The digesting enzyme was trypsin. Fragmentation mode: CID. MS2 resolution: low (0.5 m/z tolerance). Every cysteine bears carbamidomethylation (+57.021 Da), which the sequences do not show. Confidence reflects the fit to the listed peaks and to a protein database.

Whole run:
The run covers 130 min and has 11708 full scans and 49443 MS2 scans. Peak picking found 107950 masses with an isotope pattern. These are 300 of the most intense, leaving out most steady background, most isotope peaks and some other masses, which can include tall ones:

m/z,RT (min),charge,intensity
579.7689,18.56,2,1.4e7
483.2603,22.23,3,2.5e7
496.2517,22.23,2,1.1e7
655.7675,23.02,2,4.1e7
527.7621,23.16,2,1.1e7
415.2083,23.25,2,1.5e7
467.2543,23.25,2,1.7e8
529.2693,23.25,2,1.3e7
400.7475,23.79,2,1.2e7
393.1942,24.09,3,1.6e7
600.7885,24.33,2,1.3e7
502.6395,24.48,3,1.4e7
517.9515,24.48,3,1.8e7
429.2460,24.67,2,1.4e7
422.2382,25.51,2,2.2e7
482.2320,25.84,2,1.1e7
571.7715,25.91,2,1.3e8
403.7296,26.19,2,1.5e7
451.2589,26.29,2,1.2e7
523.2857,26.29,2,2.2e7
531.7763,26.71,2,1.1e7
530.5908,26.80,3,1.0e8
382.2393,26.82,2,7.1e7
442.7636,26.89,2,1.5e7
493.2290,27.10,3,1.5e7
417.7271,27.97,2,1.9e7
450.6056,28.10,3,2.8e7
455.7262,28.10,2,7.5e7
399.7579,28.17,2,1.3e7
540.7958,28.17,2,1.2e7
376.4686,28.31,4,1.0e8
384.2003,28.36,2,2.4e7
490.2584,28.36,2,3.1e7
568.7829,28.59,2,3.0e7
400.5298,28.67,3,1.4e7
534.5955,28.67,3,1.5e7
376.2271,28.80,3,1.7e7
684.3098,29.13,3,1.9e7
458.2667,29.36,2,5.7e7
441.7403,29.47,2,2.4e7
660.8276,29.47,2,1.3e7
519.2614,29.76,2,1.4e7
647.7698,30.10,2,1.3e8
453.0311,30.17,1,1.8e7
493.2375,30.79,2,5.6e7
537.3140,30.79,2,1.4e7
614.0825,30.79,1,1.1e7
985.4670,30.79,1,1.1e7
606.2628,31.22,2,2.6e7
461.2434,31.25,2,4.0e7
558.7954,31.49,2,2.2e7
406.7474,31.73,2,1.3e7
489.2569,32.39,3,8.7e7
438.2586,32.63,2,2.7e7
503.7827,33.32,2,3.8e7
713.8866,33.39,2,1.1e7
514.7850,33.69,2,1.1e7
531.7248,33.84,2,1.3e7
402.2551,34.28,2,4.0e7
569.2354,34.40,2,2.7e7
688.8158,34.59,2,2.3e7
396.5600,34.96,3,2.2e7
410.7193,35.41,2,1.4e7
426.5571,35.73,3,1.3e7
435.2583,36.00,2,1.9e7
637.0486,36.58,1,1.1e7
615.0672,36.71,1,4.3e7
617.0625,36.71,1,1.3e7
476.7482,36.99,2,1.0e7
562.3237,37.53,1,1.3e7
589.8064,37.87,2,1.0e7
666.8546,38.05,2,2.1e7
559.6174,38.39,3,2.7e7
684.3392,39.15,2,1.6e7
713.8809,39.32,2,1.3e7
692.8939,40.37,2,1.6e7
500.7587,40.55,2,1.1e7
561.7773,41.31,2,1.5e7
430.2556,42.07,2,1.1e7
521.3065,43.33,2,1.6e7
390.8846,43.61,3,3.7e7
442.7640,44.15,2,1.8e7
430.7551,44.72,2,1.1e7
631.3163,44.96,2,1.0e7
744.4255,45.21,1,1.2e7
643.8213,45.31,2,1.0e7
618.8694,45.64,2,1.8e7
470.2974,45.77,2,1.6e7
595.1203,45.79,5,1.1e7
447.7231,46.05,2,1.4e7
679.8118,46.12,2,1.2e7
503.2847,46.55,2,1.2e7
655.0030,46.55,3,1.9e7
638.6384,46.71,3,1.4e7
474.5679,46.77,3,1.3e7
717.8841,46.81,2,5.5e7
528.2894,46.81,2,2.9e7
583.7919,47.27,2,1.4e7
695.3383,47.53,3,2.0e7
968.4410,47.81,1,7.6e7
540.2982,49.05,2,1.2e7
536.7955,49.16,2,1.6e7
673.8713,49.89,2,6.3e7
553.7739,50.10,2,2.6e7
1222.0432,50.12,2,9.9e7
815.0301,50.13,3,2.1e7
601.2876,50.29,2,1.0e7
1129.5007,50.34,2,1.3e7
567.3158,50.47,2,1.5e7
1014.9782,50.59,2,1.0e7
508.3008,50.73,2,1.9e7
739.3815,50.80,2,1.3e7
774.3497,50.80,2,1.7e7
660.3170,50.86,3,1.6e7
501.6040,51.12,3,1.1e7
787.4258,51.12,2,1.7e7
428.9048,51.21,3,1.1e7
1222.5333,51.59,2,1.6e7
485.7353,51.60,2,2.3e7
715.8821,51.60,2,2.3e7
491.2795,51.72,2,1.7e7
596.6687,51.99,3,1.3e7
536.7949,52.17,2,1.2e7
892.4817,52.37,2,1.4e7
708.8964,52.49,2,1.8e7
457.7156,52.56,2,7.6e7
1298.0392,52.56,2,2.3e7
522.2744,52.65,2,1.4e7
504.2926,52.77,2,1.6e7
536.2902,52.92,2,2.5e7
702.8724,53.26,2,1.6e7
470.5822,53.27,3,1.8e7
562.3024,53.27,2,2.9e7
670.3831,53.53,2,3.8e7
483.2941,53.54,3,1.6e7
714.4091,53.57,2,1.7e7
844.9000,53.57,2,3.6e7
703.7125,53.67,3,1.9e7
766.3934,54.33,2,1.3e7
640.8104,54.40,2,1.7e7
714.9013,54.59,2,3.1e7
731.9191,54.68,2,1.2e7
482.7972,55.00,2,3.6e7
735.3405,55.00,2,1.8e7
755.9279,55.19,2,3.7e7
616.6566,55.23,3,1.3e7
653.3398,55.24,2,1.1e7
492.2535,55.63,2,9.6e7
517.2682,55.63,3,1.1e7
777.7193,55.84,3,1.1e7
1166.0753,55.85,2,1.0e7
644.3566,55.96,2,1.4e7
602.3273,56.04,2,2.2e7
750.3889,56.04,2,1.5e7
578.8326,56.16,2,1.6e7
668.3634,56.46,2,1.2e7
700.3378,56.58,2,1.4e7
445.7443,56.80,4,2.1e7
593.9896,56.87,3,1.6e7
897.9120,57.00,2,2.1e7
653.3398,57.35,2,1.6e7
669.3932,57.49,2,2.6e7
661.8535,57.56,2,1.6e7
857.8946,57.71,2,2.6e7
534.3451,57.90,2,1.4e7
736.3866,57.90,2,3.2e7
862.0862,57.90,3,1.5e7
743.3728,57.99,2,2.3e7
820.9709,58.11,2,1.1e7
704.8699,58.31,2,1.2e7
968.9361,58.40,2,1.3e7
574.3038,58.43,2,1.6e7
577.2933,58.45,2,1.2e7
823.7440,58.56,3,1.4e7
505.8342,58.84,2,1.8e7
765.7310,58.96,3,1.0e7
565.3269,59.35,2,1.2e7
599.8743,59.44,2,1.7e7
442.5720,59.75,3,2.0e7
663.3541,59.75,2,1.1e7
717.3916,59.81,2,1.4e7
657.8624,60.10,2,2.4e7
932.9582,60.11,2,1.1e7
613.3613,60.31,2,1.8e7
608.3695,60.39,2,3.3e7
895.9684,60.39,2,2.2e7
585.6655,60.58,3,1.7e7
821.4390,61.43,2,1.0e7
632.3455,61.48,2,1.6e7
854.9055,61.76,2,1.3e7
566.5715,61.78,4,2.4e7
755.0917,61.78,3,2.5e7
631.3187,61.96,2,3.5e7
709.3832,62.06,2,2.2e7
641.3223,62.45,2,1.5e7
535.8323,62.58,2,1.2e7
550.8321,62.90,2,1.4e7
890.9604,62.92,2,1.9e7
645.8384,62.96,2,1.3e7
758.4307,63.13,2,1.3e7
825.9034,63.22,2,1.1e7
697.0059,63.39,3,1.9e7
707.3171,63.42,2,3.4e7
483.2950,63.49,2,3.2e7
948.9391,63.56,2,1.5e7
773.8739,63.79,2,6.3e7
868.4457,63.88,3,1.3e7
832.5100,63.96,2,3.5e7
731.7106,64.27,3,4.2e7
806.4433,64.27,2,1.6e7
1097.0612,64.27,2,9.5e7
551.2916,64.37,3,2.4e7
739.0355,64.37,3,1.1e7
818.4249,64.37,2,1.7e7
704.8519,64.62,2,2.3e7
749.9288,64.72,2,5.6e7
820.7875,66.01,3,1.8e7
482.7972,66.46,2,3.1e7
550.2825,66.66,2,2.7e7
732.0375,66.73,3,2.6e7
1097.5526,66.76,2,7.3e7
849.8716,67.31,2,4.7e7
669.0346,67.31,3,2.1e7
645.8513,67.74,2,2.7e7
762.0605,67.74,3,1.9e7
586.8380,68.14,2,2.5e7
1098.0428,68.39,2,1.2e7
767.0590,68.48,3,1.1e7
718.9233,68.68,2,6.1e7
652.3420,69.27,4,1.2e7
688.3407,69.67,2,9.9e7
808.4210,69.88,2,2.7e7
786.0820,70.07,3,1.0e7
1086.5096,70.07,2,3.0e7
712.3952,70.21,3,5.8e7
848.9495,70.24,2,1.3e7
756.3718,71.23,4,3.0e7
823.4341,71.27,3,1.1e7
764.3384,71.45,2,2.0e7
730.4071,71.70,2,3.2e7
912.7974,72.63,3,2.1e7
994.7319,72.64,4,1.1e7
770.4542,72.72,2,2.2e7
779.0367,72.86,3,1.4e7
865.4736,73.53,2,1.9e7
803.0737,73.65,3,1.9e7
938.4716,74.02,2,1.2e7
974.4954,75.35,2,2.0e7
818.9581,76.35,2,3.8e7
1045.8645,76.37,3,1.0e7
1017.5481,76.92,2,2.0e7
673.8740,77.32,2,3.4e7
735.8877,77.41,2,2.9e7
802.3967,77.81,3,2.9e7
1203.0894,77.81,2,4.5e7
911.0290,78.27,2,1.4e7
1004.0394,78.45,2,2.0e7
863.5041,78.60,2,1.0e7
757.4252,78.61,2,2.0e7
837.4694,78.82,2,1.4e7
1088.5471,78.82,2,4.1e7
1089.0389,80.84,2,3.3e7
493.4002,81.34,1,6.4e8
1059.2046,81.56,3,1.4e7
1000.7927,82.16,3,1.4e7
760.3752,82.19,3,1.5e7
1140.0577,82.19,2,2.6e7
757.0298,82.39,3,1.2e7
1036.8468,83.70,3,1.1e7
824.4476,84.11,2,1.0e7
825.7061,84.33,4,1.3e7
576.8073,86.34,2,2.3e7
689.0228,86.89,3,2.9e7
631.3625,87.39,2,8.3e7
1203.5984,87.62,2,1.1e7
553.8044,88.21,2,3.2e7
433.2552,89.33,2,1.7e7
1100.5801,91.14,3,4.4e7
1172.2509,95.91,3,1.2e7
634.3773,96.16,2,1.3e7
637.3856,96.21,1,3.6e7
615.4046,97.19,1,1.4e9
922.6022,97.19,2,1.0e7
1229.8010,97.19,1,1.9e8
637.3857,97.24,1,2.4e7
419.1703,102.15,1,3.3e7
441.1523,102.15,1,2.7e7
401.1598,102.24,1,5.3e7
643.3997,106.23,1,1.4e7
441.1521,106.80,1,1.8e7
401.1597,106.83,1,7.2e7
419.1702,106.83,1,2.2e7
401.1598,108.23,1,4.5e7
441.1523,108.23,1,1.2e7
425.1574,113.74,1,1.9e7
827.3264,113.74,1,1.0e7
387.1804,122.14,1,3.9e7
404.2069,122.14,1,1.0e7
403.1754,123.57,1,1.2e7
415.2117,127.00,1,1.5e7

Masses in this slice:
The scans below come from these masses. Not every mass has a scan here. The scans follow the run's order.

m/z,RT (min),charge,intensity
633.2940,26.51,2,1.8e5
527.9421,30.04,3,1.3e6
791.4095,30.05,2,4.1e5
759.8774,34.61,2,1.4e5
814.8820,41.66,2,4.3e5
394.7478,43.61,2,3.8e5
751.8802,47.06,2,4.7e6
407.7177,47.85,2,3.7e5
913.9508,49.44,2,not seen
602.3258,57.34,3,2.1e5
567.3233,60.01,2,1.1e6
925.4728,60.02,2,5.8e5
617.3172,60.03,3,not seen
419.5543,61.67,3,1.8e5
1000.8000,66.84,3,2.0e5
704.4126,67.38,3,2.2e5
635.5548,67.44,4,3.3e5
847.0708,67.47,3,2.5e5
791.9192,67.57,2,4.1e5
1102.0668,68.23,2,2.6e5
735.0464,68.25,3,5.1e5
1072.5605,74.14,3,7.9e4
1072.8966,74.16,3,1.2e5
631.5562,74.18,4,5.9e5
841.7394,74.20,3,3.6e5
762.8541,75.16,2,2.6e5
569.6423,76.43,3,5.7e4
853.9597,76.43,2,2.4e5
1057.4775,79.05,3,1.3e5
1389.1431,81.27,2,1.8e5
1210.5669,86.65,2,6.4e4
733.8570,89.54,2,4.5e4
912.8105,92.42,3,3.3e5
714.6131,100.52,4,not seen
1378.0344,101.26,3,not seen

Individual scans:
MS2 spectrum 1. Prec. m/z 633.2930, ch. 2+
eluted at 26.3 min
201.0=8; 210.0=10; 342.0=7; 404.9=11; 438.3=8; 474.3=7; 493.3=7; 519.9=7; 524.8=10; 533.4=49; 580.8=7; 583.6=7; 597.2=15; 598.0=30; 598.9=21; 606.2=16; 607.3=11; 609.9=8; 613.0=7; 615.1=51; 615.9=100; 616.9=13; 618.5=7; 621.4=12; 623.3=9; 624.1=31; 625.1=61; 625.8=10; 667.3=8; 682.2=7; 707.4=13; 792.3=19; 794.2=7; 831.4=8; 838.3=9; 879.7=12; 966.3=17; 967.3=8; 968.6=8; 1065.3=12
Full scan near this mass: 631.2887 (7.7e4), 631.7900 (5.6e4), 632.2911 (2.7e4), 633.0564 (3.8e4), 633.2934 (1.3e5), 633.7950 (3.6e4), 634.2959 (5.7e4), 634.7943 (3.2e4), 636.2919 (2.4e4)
Peaks accounted for:
- b2, 201.0
- b5, 474.3
- y10++, 533.4
- y11-H2O++, 580.8
- y5, 606.2
- p-H2O++, 624.1
- p-NH3++, 625.1
- y7, 792.3
- y9, 966.3
- y9 13C, 967.3
- y10, 1065.3
Candidate: SIVSSGEDGCVR 90%

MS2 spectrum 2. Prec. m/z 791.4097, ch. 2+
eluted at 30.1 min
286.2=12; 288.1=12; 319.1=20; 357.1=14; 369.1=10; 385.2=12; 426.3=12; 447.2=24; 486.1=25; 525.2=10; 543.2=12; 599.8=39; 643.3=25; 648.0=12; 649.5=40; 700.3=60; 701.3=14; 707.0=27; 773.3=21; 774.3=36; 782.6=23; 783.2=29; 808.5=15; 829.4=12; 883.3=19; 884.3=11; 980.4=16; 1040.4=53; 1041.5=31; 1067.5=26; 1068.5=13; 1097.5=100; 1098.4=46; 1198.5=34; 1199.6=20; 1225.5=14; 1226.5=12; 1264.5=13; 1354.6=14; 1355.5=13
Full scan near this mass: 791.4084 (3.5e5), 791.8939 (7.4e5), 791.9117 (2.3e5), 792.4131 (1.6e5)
Peaks accounted for:
- b3, 357.1
- b4-H2O, 426.3
- y10-H2O++, 525.2
- b8, 774.3
- p-H2O++, 782.6
- y7, 808.5
- y9, 980.4
- y10, 1067.5
- y10 13C, 1068.5
- y12, 1225.5
- y12 13C, 1226.5
- y13, 1354.6
- y13 13C, 1355.5
Candidate: KVESASGDTTFQALK 90%

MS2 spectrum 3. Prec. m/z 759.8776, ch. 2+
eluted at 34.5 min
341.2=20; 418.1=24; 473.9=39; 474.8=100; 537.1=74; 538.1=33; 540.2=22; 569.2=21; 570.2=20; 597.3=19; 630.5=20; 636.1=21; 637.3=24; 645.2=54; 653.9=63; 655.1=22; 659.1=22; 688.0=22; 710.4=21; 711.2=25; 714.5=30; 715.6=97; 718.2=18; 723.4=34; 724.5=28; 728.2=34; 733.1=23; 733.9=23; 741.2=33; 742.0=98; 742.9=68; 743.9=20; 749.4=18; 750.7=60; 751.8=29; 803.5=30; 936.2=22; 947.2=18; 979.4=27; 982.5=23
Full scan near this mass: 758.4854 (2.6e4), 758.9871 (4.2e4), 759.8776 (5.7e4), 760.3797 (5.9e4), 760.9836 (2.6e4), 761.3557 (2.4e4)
Peaks accounted for:
- b3, 341.2
- y4, 537.1
- y4 13C, 538.1
- b5, 540.2
- y5, 636.1
- b6-H2O, 637.3
- y11++, 653.9
- y12++, 710.4
- y6, 749.4
- p-H2O++, 750.7
- y8, 979.4
- b9, 982.5
Candidate: VLQAQDDLVNEM(ox)K 99%

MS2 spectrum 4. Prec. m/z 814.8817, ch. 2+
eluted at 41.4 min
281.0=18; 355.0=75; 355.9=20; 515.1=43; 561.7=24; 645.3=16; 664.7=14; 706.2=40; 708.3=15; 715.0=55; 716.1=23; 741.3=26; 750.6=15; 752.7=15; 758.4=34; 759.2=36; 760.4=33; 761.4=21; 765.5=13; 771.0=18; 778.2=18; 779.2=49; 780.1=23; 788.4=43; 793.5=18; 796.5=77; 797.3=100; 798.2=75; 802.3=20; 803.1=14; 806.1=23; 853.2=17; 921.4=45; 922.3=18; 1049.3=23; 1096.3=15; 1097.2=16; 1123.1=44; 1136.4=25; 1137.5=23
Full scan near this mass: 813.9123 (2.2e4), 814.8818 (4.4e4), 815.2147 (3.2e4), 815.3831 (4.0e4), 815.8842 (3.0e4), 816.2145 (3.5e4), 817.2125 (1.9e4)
Peaks accounted for:
- y4, 515.1
- b6, 708.3
- y11++, 715.0
- y6-NH3 or y12-H2O++, 741.3
- y12++, 750.6
- y6, 758.4
- b7-H2O, 853.2
- y7, 921.4
- y7 13C, 922.3
- y8, 1049.3
- b9-H2O, 1096.3
- b9-NH3, 1097.2
- y9, 1136.4
Candidate: EAYESQYNENLIR 99%

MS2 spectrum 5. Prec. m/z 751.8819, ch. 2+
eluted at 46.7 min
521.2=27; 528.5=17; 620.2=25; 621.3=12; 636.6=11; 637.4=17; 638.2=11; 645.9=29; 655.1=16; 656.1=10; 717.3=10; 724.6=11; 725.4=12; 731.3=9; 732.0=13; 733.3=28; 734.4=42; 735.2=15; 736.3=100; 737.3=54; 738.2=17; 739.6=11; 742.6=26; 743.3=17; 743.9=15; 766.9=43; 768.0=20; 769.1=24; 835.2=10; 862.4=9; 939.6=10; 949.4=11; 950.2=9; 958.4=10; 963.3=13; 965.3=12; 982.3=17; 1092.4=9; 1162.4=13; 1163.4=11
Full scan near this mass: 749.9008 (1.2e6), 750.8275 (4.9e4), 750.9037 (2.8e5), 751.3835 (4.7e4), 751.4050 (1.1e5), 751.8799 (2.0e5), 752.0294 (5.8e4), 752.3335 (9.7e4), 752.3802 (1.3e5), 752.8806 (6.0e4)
Compared with scan 3, this peptide measures about 15.99 Da lighter. Shared peaks include scan 3's b9. Moved by the same mass, divided by the ion's charge: scan 3's y4 to 521.2, y5 to 620.2, y6 to 733.3, y8 to 963.3, y11++ to 645.9.
Peaks accounted for:
- y4, 521.2
- y5, 620.2
- y5 13C, 621.3
- y11++, 645.9
- b6, 655.1
- y6, 733.3
- y8, 963.3
- b9-NH3, 965.3
- b9, 982.3
- y10, 1162.4
- y10 13C, 1163.4
Candidate: VLQAQDDLVNEMK 99%

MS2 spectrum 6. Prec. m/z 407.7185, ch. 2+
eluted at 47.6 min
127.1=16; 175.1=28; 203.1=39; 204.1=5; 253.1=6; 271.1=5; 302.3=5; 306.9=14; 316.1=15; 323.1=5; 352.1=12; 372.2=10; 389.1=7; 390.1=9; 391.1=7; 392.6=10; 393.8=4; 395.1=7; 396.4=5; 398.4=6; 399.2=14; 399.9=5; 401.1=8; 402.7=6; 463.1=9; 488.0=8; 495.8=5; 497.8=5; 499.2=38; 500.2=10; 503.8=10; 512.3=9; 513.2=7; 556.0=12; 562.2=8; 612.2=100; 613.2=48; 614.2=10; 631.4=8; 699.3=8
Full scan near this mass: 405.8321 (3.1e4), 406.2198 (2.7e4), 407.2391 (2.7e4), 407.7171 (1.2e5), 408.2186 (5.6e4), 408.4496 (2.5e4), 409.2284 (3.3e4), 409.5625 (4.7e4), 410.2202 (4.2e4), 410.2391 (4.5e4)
Peaks accounted for:
- a2, 175.1
- b2, 203.1
- y2, 253.1
- y5++, 306.9
- b3, 316.1
- y3, 352.1
- y6++, 372.2
- b4, 463.1
- y4, 499.2
- y4 13C, 500.2
- b5, 562.2
- y5, 612.2
- y5 13C, 613.2
- b6, 699.3
Candidate: AMLFVHP 99%

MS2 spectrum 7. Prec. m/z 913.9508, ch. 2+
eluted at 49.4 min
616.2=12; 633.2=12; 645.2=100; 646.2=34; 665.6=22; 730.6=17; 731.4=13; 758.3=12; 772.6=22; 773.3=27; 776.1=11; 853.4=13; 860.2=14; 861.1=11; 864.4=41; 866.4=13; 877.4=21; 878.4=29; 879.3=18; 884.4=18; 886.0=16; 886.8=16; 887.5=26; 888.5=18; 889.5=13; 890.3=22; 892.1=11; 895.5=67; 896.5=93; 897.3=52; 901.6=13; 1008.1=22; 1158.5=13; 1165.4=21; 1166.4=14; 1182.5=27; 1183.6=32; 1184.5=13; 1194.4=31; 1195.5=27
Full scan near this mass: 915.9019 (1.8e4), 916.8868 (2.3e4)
Peaks accounted for:
- b5-NH3, 616.2
- b5, 633.2
- y5, 645.2
- y5 13C, 646.2
- y6, 758.3
- y13++, 776.1
- y7-H2O, 853.4
- b10-NH3, 1165.4
- b10-NH3 13C, 1166.4
- b10, 1182.5
- y10, 1194.4
- y10 13C, 1195.5
Candidate: YLQNNPPELIPEEDR 90%

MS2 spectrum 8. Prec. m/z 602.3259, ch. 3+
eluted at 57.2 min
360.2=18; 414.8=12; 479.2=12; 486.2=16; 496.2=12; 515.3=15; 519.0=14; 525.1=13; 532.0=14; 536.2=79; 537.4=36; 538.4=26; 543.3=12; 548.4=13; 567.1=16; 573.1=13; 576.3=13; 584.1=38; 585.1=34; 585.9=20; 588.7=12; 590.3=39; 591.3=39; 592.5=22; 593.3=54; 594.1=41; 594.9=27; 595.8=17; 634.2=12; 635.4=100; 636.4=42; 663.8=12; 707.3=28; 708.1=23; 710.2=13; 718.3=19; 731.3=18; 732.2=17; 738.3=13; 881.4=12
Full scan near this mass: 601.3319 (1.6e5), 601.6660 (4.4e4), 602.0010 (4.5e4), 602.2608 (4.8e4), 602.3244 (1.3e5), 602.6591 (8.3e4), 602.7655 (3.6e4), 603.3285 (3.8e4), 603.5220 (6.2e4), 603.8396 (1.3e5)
Peaks accounted for:
- b7++, 414.8
- y4, 479.2
- b9++, 515.3
- y5, 536.2
- b10++, 543.3
- b12++, 635.4
- b13++, 663.8
- b14++, 707.3
- b6, 731.3
Candidate: KDVQFLPISGLAGSNMK 99%

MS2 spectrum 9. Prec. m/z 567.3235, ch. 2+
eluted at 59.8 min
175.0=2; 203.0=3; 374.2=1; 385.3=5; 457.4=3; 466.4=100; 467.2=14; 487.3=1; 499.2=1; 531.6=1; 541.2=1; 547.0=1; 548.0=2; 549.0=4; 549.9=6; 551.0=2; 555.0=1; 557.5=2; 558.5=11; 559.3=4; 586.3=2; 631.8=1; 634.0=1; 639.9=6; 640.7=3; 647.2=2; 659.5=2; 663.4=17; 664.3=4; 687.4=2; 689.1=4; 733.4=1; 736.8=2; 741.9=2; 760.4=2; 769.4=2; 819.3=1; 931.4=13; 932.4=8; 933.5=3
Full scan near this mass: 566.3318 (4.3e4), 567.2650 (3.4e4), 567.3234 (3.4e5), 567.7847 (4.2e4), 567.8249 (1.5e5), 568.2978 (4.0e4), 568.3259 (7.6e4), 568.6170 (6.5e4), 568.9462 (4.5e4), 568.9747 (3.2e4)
Peaks accounted for:
- b2, 203.0
- y8++, 466.4
- b5, 548.0
- p-H2O++, 558.5
- b6, 647.2
- y8, 931.4
- y8 13C, 932.4
Candidate: AMPTFVLLNK 99%

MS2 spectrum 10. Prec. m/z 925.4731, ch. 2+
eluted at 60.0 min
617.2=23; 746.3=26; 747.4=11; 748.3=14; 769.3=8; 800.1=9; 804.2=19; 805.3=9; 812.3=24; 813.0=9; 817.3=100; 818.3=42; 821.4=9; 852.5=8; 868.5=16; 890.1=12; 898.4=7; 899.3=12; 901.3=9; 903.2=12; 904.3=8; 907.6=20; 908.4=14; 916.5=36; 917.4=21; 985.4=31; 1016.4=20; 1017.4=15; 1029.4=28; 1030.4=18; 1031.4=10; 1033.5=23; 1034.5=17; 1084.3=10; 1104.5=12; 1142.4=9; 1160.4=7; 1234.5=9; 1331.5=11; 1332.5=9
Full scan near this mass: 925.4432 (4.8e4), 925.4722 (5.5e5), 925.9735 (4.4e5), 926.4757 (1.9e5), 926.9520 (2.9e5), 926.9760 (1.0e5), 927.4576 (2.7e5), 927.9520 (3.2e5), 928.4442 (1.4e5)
Peaks accounted for:
- y5, 617.2
- y6, 746.3
- y6 13C, 747.4
- b7-NH3, 804.2
- b7-NH3 13C, 805.3
- y14++, 812.3
- y7, 817.3
- y7 13C, 818.3
- b7, 821.4
- y8-H2O, 898.4
- b9-NH3, 1016.4
- b9-NH3 13C, 1017.4
- y9, 1029.4
- y9 13C, 1030.4
- b9, 1033.5
- b9 13C, 1034.5
- b10, 1104.5
- y10, 1160.4
- y12, 1331.5
- y12 13C, 1332.5
Candidate: LLEYGNMLVAEQENVK 99%

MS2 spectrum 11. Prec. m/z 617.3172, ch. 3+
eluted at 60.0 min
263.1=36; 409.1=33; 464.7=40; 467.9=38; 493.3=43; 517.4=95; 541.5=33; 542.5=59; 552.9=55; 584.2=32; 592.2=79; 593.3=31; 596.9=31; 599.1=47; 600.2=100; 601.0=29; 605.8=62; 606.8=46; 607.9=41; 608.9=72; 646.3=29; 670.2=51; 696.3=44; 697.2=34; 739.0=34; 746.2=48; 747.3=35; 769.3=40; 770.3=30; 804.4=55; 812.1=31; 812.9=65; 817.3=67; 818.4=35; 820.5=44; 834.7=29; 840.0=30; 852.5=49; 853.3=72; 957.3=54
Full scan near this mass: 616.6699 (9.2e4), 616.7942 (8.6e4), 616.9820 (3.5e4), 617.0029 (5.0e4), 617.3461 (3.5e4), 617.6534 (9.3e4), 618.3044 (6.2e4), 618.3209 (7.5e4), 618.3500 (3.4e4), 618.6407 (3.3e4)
Peaks accounted for:
- b8++, 467.9
- b9++, 517.4
- b10++, 552.9
- y6 or b13++, 746.2
- y7, 817.3
- y7 13C, 818.4
- b15++, 852.5
Candidate: LLEYGNMLVAEQENVK 60%

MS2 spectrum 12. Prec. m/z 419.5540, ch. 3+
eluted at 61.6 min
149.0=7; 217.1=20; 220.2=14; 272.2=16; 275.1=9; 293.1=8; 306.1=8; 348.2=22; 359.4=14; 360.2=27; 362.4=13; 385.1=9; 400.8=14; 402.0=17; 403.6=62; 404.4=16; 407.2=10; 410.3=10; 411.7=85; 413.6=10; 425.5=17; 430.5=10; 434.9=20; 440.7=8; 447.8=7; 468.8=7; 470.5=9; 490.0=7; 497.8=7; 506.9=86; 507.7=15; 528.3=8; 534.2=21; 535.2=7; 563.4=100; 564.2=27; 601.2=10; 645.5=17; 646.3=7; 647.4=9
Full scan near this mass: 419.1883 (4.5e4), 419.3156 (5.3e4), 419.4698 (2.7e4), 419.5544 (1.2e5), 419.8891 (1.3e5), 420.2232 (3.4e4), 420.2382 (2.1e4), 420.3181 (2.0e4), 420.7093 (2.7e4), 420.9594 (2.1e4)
Peaks accounted for:
- a2, 217.1
- y2, 306.1
- b3, 360.2
- b6++, 362.4
- p-H2O+++, 413.6
- y8-H2O++, 497.8
- y8++, 506.9
- y4, 534.2
- y4 13C, 535.2
- y9++, 563.4
- y5, 647.4
Candidate: MIDHLLDLMR 98%

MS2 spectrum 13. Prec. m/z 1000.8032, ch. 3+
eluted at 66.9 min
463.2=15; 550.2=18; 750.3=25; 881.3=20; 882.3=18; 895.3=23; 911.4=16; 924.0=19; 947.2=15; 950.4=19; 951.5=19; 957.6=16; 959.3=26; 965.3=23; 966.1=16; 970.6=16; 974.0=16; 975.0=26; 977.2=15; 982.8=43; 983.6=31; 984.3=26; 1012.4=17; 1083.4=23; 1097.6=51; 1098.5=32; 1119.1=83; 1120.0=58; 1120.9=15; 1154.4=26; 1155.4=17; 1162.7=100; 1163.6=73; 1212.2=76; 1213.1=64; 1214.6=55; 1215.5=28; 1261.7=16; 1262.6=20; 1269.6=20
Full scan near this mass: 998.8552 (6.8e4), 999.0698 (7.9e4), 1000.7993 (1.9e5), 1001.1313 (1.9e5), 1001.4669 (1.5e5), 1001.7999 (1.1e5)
Peaks accounted for:
- y4, 463.2
- y5, 550.2
- y7, 750.3
- y8, 881.3
- y18++, 957.6
- b17++, 959.3
- y9, 1012.4
- y10, 1083.4
- y11, 1154.4
- y11 13C, 1155.4
- y23-H2O++, 1262.6
Candidate: IKDTPQDCQVMSNSQLAAMMSLSGMQK as its M+1 isotope 50% / IKDTPQDCQVMSN(deam)SQLAAMMSLSGMQK 20% / IKDTPQDCQ(deam)VMSNSQLAAMMSLSGMQK 5% / IKDTPQDCQVMSNSQ(deam)LAAMMSLSGMQK 5%
The 1 Da shift has two readings: isotope or deamidation.

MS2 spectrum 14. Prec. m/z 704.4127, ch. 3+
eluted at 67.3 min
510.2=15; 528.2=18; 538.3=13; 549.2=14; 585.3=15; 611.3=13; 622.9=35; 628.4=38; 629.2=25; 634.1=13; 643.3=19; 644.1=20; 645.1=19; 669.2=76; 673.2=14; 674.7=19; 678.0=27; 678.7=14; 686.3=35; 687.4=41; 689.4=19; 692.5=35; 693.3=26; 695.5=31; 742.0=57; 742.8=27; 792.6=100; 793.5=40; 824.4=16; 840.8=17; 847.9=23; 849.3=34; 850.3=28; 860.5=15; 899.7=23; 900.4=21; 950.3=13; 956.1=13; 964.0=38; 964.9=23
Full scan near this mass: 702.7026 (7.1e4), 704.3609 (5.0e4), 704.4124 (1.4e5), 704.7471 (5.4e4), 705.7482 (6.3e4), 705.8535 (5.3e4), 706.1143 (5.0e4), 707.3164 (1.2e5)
Peaks accounted for:
- b5-H2O, 510.2
- b5, 528.2
- b6-H2O, 611.3
- y11++, 628.4
- y18+++, 643.3
- y12++, 678.0
- b7, 686.3
- y15++, 792.6
- y8, 824.4
- y16++, 849.3
- y17++, 899.7
- y18++, 964.0
Candidate: ALETLTGAVFQRPPLISAVK 99%

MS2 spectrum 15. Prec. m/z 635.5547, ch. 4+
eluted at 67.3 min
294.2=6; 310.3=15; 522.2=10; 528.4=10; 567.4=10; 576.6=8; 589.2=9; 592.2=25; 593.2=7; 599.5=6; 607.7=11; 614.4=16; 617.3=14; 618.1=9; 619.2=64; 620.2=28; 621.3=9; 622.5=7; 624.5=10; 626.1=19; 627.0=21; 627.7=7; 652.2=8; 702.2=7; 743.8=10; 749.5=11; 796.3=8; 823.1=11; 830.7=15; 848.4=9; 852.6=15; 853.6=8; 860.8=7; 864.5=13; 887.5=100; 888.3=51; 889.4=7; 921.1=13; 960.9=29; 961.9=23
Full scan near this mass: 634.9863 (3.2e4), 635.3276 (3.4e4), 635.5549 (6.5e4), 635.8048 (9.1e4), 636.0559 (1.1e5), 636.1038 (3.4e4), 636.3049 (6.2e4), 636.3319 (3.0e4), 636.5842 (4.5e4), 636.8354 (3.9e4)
Peaks accounted for:
- y2, 294.2
- y5++, 310.3
- y4, 522.2
- b14+++, 592.2
- y5, 619.2
- y5 13C, 620.2
- y13++, 823.1
- b13++, 830.7
- b14++, 887.5
- b15++, 960.9
Candidate: YIEDM(ox)INHHLDVYNFPLDFK 90%

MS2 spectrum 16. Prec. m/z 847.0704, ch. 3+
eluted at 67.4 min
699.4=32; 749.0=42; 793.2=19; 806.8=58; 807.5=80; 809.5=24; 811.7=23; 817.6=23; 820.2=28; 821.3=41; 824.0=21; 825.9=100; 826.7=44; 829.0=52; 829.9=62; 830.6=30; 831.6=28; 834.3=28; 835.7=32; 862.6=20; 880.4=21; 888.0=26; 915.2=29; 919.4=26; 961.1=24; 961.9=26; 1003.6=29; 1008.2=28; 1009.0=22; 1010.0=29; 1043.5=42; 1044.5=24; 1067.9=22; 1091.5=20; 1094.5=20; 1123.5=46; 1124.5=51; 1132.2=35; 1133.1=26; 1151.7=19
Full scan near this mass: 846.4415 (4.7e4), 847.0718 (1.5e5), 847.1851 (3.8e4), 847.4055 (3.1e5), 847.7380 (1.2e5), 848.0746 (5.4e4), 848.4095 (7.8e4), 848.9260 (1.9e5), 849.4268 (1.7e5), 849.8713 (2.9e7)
Peaks accounted for:
- b11++, 699.4
- b12++, 749.0
- y7, 880.4
- b15++, 961.1
- y8, 1043.5
- y8 13C, 1044.5
- y17++, 1067.9
- b18++, 1123.5
- y18++, 1132.2
Candidate: YIEDM(ox)INHHLDVYNFPLDFK 85%

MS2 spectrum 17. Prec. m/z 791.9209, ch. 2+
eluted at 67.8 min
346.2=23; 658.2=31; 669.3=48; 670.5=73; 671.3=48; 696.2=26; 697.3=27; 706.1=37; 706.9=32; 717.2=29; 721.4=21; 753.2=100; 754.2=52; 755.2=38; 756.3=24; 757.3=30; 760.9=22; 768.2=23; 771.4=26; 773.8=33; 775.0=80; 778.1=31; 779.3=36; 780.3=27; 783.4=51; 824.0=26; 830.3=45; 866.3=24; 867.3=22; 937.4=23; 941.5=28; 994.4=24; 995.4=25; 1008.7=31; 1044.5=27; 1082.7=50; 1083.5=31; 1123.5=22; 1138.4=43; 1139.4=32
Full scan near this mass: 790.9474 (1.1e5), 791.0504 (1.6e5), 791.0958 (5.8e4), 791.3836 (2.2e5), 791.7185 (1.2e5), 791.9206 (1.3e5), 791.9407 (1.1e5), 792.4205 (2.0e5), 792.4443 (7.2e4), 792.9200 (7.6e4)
Peaks accounted for:
- b3, 346.2
- y5, 696.2
- b8, 717.2
- y6, 753.2
- y6 13C, 754.2
- b9, 830.3
- y7, 866.3
- y8, 937.4
- y9, 994.4
- y11, 1138.4
- y11 13C, 1139.4
Candidate: VFVVGSGALGCEFLK 99%

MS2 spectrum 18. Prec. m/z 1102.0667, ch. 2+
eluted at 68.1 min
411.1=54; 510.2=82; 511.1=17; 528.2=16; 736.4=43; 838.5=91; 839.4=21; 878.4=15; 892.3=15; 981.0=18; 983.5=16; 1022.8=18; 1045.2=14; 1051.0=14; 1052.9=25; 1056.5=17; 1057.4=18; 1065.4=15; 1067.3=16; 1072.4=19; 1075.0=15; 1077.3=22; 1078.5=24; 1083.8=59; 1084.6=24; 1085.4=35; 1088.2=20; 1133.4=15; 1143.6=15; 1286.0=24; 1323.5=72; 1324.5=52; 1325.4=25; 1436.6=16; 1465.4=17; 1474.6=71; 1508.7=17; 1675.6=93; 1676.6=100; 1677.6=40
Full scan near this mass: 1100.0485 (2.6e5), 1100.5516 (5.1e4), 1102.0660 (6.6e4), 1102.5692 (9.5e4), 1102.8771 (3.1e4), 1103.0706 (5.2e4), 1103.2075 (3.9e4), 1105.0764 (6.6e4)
Peaks accounted for:
- b4-H2O, 411.1
- b5-H2O, 510.2
- b5-H2O 13C, 511.1
- b5, 528.2
- y16++, 838.5
- y12, 1323.5
- y12 13C, 1324.5
- y13, 1436.6
- y16, 1675.6
- y16 13C, 1676.6
Candidate: (ac)-ATLTVPAALPDAAEDAEQLHK 60%

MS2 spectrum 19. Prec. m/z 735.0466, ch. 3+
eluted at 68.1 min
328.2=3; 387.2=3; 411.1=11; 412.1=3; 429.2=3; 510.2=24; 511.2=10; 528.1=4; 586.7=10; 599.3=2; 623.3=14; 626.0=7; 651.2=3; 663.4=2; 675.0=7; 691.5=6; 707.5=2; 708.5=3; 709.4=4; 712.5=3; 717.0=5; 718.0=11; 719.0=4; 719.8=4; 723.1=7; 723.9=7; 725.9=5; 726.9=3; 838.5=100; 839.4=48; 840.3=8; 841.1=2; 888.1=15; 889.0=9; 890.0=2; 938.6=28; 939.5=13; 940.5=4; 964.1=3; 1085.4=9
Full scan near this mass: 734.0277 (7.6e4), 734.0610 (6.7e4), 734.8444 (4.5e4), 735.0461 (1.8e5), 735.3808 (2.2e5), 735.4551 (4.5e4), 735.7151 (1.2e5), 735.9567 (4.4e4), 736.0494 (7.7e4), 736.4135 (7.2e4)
Peaks accounted for:
- b3, 328.2
- b4-H2O, 411.1
- b4-H2O 13C, 412.1
- b4, 429.2
- b5-H2O, 510.2
- b5-H2O 13C, 511.2
- b5, 528.1
- y16++, 838.5
- y17++, 888.1
- y18++, 938.6
Candidate: (ac)-ATLTVPAALPDAAEDAEQLHK 90%

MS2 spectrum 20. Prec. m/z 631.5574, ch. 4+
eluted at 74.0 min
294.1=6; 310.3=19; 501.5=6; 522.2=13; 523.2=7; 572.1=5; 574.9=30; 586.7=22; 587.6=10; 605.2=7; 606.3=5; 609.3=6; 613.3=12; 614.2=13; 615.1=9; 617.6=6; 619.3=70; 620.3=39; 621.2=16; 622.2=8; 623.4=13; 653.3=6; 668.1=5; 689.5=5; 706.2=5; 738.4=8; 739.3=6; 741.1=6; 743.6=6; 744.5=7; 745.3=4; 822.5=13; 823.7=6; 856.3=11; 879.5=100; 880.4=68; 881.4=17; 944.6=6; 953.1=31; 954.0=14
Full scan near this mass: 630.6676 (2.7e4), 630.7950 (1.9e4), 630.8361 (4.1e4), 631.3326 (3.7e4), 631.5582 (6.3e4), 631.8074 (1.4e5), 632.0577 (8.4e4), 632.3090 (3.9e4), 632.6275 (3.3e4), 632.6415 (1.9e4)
Compared with scan 15, this peptide measures about 15.99 Da lighter. Recurring here: scan 15's y2, y4, y5 and y5++. Moved by the same mass, divided by the ion's charge: that scan's b13++ to 822.5, b14+++ to 586.7, b15++ to 953.1.
Peaks accounted for:
- y2, 294.1
- y5++, 310.3
- y4, 522.2
- b14+++, 586.7
- y5, 619.3
- b12++, 741.1
- b13++, 822.5
- b14++ or b7, 879.5
- b15++, 953.1
Candidate: YIEDMINHHLDVYNFPLDFK 90%

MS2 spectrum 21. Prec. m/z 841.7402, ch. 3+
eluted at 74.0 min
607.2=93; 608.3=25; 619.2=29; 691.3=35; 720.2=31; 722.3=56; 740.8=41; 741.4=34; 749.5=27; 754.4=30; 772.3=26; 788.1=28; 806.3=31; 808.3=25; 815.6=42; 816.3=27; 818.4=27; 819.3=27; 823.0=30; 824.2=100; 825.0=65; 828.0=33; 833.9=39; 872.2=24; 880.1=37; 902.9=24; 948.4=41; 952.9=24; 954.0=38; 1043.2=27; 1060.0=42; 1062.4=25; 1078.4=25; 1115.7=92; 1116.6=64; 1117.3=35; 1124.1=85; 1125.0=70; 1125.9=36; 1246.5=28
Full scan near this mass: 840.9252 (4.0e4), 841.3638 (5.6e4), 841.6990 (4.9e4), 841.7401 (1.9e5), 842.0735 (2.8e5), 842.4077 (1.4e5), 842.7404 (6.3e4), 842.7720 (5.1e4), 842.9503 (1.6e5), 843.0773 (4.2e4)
Same neutral mass as scan 20, in a different charge state and at about the same time. Shared peaks include that scan's b12++, b15++ and y5.
Peaks accounted for:
- y5, 619.2
- b11++, 691.3
- b12++, 740.8
- y12++, 754.4
- y13++, 823.0
- y14++, 880.1
- b15++, 952.9
- y17++, 1060.0
- b18++, 1115.7
- y18++, 1124.1
Candidate: YIEDMINHHLDVYNFPLDFK 90%

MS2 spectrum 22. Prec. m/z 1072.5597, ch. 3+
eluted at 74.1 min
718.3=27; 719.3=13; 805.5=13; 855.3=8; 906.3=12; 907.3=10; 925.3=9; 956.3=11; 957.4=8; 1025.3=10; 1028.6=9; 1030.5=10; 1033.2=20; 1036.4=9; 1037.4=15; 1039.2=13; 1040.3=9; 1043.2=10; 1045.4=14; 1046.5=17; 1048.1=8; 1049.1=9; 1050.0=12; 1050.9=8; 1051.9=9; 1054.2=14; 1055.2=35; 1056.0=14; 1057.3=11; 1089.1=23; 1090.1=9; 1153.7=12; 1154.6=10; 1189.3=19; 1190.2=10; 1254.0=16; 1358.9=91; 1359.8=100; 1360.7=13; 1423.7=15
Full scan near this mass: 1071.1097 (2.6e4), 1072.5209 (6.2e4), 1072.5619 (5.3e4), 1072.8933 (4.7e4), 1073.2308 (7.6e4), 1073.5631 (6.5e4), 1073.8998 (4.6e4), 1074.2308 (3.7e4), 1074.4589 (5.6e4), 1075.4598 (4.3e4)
Peaks accounted for:
- y14++, 805.5
- y15++, 855.3
- y24+++, 906.3
- y8, 956.3
- y8 13C, 957.4
- b19++, 1030.5
- b10, 1039.2
- b10 13C, 1040.3
- y9, 1057.3
- y19++, 1089.1
- y20++, 1153.7
- y21++, 1189.3
- y22++, 1254.0
- y24++, 1358.9
Candidate: AGLEEPIEAEPELEVPKDLVTPSQLNELR 90%

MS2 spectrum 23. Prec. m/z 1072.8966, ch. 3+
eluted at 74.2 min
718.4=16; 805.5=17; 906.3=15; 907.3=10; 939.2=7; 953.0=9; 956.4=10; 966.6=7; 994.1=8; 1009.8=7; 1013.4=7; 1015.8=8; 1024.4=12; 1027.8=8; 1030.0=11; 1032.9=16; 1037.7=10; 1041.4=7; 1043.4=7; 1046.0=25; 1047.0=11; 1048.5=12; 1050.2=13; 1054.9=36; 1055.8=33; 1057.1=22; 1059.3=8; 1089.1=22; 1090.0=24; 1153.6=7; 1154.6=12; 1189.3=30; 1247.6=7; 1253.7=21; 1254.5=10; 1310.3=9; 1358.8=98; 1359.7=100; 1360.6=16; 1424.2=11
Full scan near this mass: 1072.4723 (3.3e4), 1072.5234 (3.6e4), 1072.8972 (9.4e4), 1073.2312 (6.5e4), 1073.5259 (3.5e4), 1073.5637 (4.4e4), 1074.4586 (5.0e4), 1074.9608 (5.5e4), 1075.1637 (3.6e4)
Peaks accounted for:
- y14++, 805.5
- y24+++, 906.3
- y8, 956.4
- y19++, 1089.1
- y20++, 1153.6
- y21++, 1189.3
- b12-H2O, 1247.6
- y22++, 1253.7
- y23++, 1310.3
- y24++, 1358.8
Candidate: AGLEEPIEAEPELEVPKDLVTPSQLNELR as its M+1 isotope 90%

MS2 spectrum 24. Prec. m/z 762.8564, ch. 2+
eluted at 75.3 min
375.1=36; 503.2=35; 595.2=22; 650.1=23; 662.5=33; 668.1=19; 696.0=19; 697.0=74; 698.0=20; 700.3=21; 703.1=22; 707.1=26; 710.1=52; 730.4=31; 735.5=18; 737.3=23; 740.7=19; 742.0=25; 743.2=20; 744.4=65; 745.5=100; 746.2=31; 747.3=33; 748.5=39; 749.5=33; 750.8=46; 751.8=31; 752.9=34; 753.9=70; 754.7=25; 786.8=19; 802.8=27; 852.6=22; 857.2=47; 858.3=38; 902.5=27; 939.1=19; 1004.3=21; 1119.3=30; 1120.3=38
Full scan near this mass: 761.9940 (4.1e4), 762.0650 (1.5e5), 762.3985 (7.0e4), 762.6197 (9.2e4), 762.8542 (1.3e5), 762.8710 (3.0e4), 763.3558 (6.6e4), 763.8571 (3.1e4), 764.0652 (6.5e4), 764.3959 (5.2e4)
Peaks accounted for:
- y3, 375.1
- b4-H2O or y8++, 503.2
- y5, 595.2
- b5-H2O, 650.1
- b5, 668.1
- y6, 710.1
- p-H2O++, 753.9
- y7, 857.2
- y8, 1004.3
- y9, 1119.3
Candidate: EYIDFFDGYSLR 99%

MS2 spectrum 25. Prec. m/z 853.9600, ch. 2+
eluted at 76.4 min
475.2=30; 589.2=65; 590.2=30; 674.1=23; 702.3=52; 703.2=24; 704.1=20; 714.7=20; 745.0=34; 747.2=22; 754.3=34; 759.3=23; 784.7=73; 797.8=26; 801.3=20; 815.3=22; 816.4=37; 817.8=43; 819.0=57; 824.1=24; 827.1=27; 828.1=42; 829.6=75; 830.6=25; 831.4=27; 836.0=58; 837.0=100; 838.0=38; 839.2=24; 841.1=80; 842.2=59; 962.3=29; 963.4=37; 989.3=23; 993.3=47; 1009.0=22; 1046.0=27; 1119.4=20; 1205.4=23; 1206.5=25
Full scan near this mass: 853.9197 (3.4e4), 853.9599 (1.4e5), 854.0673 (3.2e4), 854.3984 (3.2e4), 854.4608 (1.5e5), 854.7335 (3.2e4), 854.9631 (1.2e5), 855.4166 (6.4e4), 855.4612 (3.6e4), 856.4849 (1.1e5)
Peaks accounted for:
- y4, 475.2
- y5, 589.2
- y5 13C, 590.2
- y6, 702.3
- y6 13C, 703.2
- y13++, 797.8
- y7-H2O, 831.4
- y8, 962.3
Candidate: LFQLNELFLNEAQK 90%

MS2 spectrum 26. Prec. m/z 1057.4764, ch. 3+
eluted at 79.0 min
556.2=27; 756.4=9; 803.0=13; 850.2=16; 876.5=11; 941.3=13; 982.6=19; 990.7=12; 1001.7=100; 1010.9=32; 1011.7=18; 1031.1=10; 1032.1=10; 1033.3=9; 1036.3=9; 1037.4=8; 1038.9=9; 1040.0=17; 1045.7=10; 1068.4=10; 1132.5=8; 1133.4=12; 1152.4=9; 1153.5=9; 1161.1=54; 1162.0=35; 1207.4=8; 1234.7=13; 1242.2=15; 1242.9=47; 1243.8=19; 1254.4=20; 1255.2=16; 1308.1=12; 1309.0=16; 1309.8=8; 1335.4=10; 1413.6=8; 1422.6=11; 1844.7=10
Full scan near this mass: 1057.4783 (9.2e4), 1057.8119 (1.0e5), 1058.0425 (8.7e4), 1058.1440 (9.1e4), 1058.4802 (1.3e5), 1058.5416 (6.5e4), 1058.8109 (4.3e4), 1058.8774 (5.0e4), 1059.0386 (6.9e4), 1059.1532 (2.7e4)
Peaks accounted for:
- b5, 556.2
- y16++, 803.0
- b7, 850.2
- y17++, 876.5
- y19++, 982.6
- y20-H2O++, 1001.7
- y20++, 1010.9
- b9, 1036.3
- y21++, 1068.4
- y22++, 1132.5
- b10-NH3, 1133.4
- y23++, 1161.1
- b11, 1207.4
- b24++, 1234.7
- y24++, 1242.9
- y25++, 1308.1
- b27++, 1413.6
Candidate: DLVDIMYGENGPDFGAASDGDGDRNMILGR 90%

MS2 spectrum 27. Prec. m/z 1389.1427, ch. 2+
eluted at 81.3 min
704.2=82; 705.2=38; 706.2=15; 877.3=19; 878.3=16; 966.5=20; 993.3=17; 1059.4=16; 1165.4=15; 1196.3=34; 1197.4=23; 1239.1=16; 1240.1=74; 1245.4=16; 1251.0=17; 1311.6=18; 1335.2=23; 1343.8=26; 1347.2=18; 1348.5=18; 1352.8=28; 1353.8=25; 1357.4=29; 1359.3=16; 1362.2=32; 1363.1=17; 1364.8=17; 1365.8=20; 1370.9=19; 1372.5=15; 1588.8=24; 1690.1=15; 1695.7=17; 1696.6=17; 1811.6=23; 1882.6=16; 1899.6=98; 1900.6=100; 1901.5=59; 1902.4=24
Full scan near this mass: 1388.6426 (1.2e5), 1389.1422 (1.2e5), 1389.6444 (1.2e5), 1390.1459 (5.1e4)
Peaks accounted for:
- y6, 704.2
- y6 13C, 705.2
- b7, 877.3
- y8, 966.5
- y11, 1372.5
- b14, 1695.7
- b14 13C, 1696.6
- y16-NH3, 1882.6
- y16, 1899.6
- y16 13C, 1900.6
Candidate: LYIQIMDPADEDKYDFDPLDMTK as its M+1 isotope 85%

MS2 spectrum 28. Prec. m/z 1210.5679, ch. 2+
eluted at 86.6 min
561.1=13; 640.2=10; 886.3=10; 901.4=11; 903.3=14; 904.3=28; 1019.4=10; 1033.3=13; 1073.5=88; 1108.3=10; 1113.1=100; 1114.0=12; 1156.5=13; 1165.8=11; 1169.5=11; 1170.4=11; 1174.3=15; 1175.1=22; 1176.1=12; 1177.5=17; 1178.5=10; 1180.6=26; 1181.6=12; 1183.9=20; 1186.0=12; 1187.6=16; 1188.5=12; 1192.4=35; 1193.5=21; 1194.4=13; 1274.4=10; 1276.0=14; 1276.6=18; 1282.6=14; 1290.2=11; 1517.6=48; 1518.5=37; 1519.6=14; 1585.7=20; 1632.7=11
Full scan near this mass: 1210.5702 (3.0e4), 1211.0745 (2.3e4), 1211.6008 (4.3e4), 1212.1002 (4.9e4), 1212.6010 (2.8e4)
Peaks accounted for:
- b5, 561.1
- y5, 640.2
- b8-NH3, 886.3
- y7, 901.4
- b8, 903.3
- y9, 1177.5
- y9 13C, 1178.5
- y10-H2O, 1274.4
- y12, 1517.6
- y12 13C, 1518.5
Candidate: SMQLTDLNPQDYLNFYCLGK 90%

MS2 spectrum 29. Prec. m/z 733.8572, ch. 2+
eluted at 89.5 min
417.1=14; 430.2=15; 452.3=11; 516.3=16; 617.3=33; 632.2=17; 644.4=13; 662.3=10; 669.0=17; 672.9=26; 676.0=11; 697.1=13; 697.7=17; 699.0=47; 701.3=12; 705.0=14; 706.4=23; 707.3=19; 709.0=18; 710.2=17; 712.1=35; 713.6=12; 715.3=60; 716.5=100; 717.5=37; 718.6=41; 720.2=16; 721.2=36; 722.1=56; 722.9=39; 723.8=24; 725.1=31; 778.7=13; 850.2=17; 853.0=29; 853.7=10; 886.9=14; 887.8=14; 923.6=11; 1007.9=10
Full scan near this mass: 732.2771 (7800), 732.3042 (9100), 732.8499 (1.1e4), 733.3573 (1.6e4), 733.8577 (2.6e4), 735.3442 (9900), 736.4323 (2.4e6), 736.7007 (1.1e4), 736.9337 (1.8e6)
Peaks accounted for:
- y3, 417.1
- y4, 516.3
- y5, 617.3
- p-H2O++, 725.1
- b7, 850.2
Candidate: MDVMEMLTVLER 90%

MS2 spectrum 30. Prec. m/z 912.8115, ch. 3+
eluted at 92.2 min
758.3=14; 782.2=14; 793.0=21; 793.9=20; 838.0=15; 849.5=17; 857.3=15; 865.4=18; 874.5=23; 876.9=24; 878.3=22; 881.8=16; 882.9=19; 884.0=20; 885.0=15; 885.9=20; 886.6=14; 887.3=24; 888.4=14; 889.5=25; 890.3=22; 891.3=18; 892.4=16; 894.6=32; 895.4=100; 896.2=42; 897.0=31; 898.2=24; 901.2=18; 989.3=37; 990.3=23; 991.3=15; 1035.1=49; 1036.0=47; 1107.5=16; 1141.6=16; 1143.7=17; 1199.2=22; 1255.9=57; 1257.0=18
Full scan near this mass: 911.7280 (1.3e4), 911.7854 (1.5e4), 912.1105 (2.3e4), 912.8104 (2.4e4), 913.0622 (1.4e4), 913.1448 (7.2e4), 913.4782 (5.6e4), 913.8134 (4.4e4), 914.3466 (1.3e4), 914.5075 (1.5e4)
Peaks accounted for:
- y14++, 782.2
- b15++ or y8-H2O, 874.5
- y16++, 895.4
- y9, 989.3
- y9 13C, 990.3
- y18++, 1035.1
- y20++, 1141.6
- y21++, 1199.2
- y22++, 1255.9
Candidate: LLIDNVEELLPIVYTPTVGEACQK plus a sodium ion in place of a proton (+21.982 Da), site not determined 40%

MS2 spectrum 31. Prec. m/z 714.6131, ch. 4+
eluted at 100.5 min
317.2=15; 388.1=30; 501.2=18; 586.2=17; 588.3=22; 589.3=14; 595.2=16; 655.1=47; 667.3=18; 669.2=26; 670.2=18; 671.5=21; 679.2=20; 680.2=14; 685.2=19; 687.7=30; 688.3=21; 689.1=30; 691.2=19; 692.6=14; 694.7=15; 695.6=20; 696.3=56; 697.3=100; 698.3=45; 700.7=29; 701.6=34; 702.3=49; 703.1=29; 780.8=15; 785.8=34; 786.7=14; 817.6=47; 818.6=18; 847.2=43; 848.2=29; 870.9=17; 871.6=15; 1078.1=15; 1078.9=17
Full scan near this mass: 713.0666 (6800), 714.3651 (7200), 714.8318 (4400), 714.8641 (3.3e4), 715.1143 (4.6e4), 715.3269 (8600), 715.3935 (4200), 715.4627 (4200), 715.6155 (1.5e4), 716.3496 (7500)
Peaks accounted for:
- b11++, 586.2
- y5, 588.3
- b6-H2O, 667.3
- b6, 685.2
- b13++, 700.7
- y6, 701.6
- b21++, 1078.1
Candidate: DLRNVSTGDVNVEMNAAPGVDLTQLLN 60%

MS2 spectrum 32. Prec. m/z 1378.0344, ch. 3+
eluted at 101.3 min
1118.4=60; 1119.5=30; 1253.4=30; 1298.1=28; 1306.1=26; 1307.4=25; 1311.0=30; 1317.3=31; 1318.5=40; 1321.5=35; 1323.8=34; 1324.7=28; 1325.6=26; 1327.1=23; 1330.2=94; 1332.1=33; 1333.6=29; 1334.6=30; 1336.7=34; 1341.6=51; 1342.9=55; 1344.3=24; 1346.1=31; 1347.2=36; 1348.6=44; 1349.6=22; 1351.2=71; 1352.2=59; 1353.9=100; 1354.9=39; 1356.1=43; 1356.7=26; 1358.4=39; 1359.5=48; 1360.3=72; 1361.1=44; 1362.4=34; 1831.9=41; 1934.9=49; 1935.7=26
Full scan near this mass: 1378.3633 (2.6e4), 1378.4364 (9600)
Peaks accounted for: nothing assigned
Candidate: unidentified

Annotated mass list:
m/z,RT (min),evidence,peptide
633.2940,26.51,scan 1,SIVSSGEDGCVR
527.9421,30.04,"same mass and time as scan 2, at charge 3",KVESASGDTTFQALK
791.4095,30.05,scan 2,KVESASGDTTFQALK
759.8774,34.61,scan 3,VLQAQDDLVNEM(ox)K
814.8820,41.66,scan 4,EAYESQYNENLIR
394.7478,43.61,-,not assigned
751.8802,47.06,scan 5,VLQAQDDLVNEMK
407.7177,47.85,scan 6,AMLFVHP
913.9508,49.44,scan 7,YLQNNPPELIPEEDR
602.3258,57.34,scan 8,KDVQFLPISGLAGSNMK
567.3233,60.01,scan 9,AMPTFVLLNK
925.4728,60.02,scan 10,LLEYGNMLVAEQENVK
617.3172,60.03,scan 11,LLEYGNMLVAEQENVK (uncertain)
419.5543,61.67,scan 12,MIDHLLDLMR
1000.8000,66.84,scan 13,IKDTPQDCQVMSNSQLAAMMSLSGMQK as its M+1 isotope (uncertain)
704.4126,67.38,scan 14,ALETLTGAVFQRPPLISAVK
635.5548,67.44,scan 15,YIEDM(ox)INHHLDVYNFPLDFK
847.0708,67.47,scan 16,YIEDM(ox)INHHLDVYNFPLDFK
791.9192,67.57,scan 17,VFVVGSGALGCEFLK
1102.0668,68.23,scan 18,(ac)-ATLTVPAALPDAAEDAEQLHK (uncertain)
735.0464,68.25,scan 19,(ac)-ATLTVPAALPDAAEDAEQLHK
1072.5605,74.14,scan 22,AGLEEPIEAEPELEVPKDLVTPSQLNELR
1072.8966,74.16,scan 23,AGLEEPIEAEPELEVPKDLVTPSQLNELR as its M+1 isotope
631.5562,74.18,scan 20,YIEDMINHHLDVYNFPLDFK
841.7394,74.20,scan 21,YIEDMINHHLDVYNFPLDFK
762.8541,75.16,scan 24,EYIDFFDGYSLR
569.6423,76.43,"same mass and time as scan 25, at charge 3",LFQLNELFLNEAQK
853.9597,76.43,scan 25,LFQLNELFLNEAQK
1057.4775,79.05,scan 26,DLVDIMYGENGPDFGAASDGDGDRNMILGR
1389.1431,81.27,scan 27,LYIQIMDPADEDKYDFDPLDMTK as its M+1 isotope
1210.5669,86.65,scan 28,SMQLTDLNPQDYLNFYCLGK
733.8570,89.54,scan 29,MDVMEMLTVLER
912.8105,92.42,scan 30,"LLIDNVEELLPIVYTPTVGEACQK plus a sodium ion in place of a proton (+21.982 Da), site not determined (only a guess)"
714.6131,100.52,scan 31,DLRNVSTGDVNVEMNAAPGVDLTQLLN (uncertain)
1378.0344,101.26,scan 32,not assigned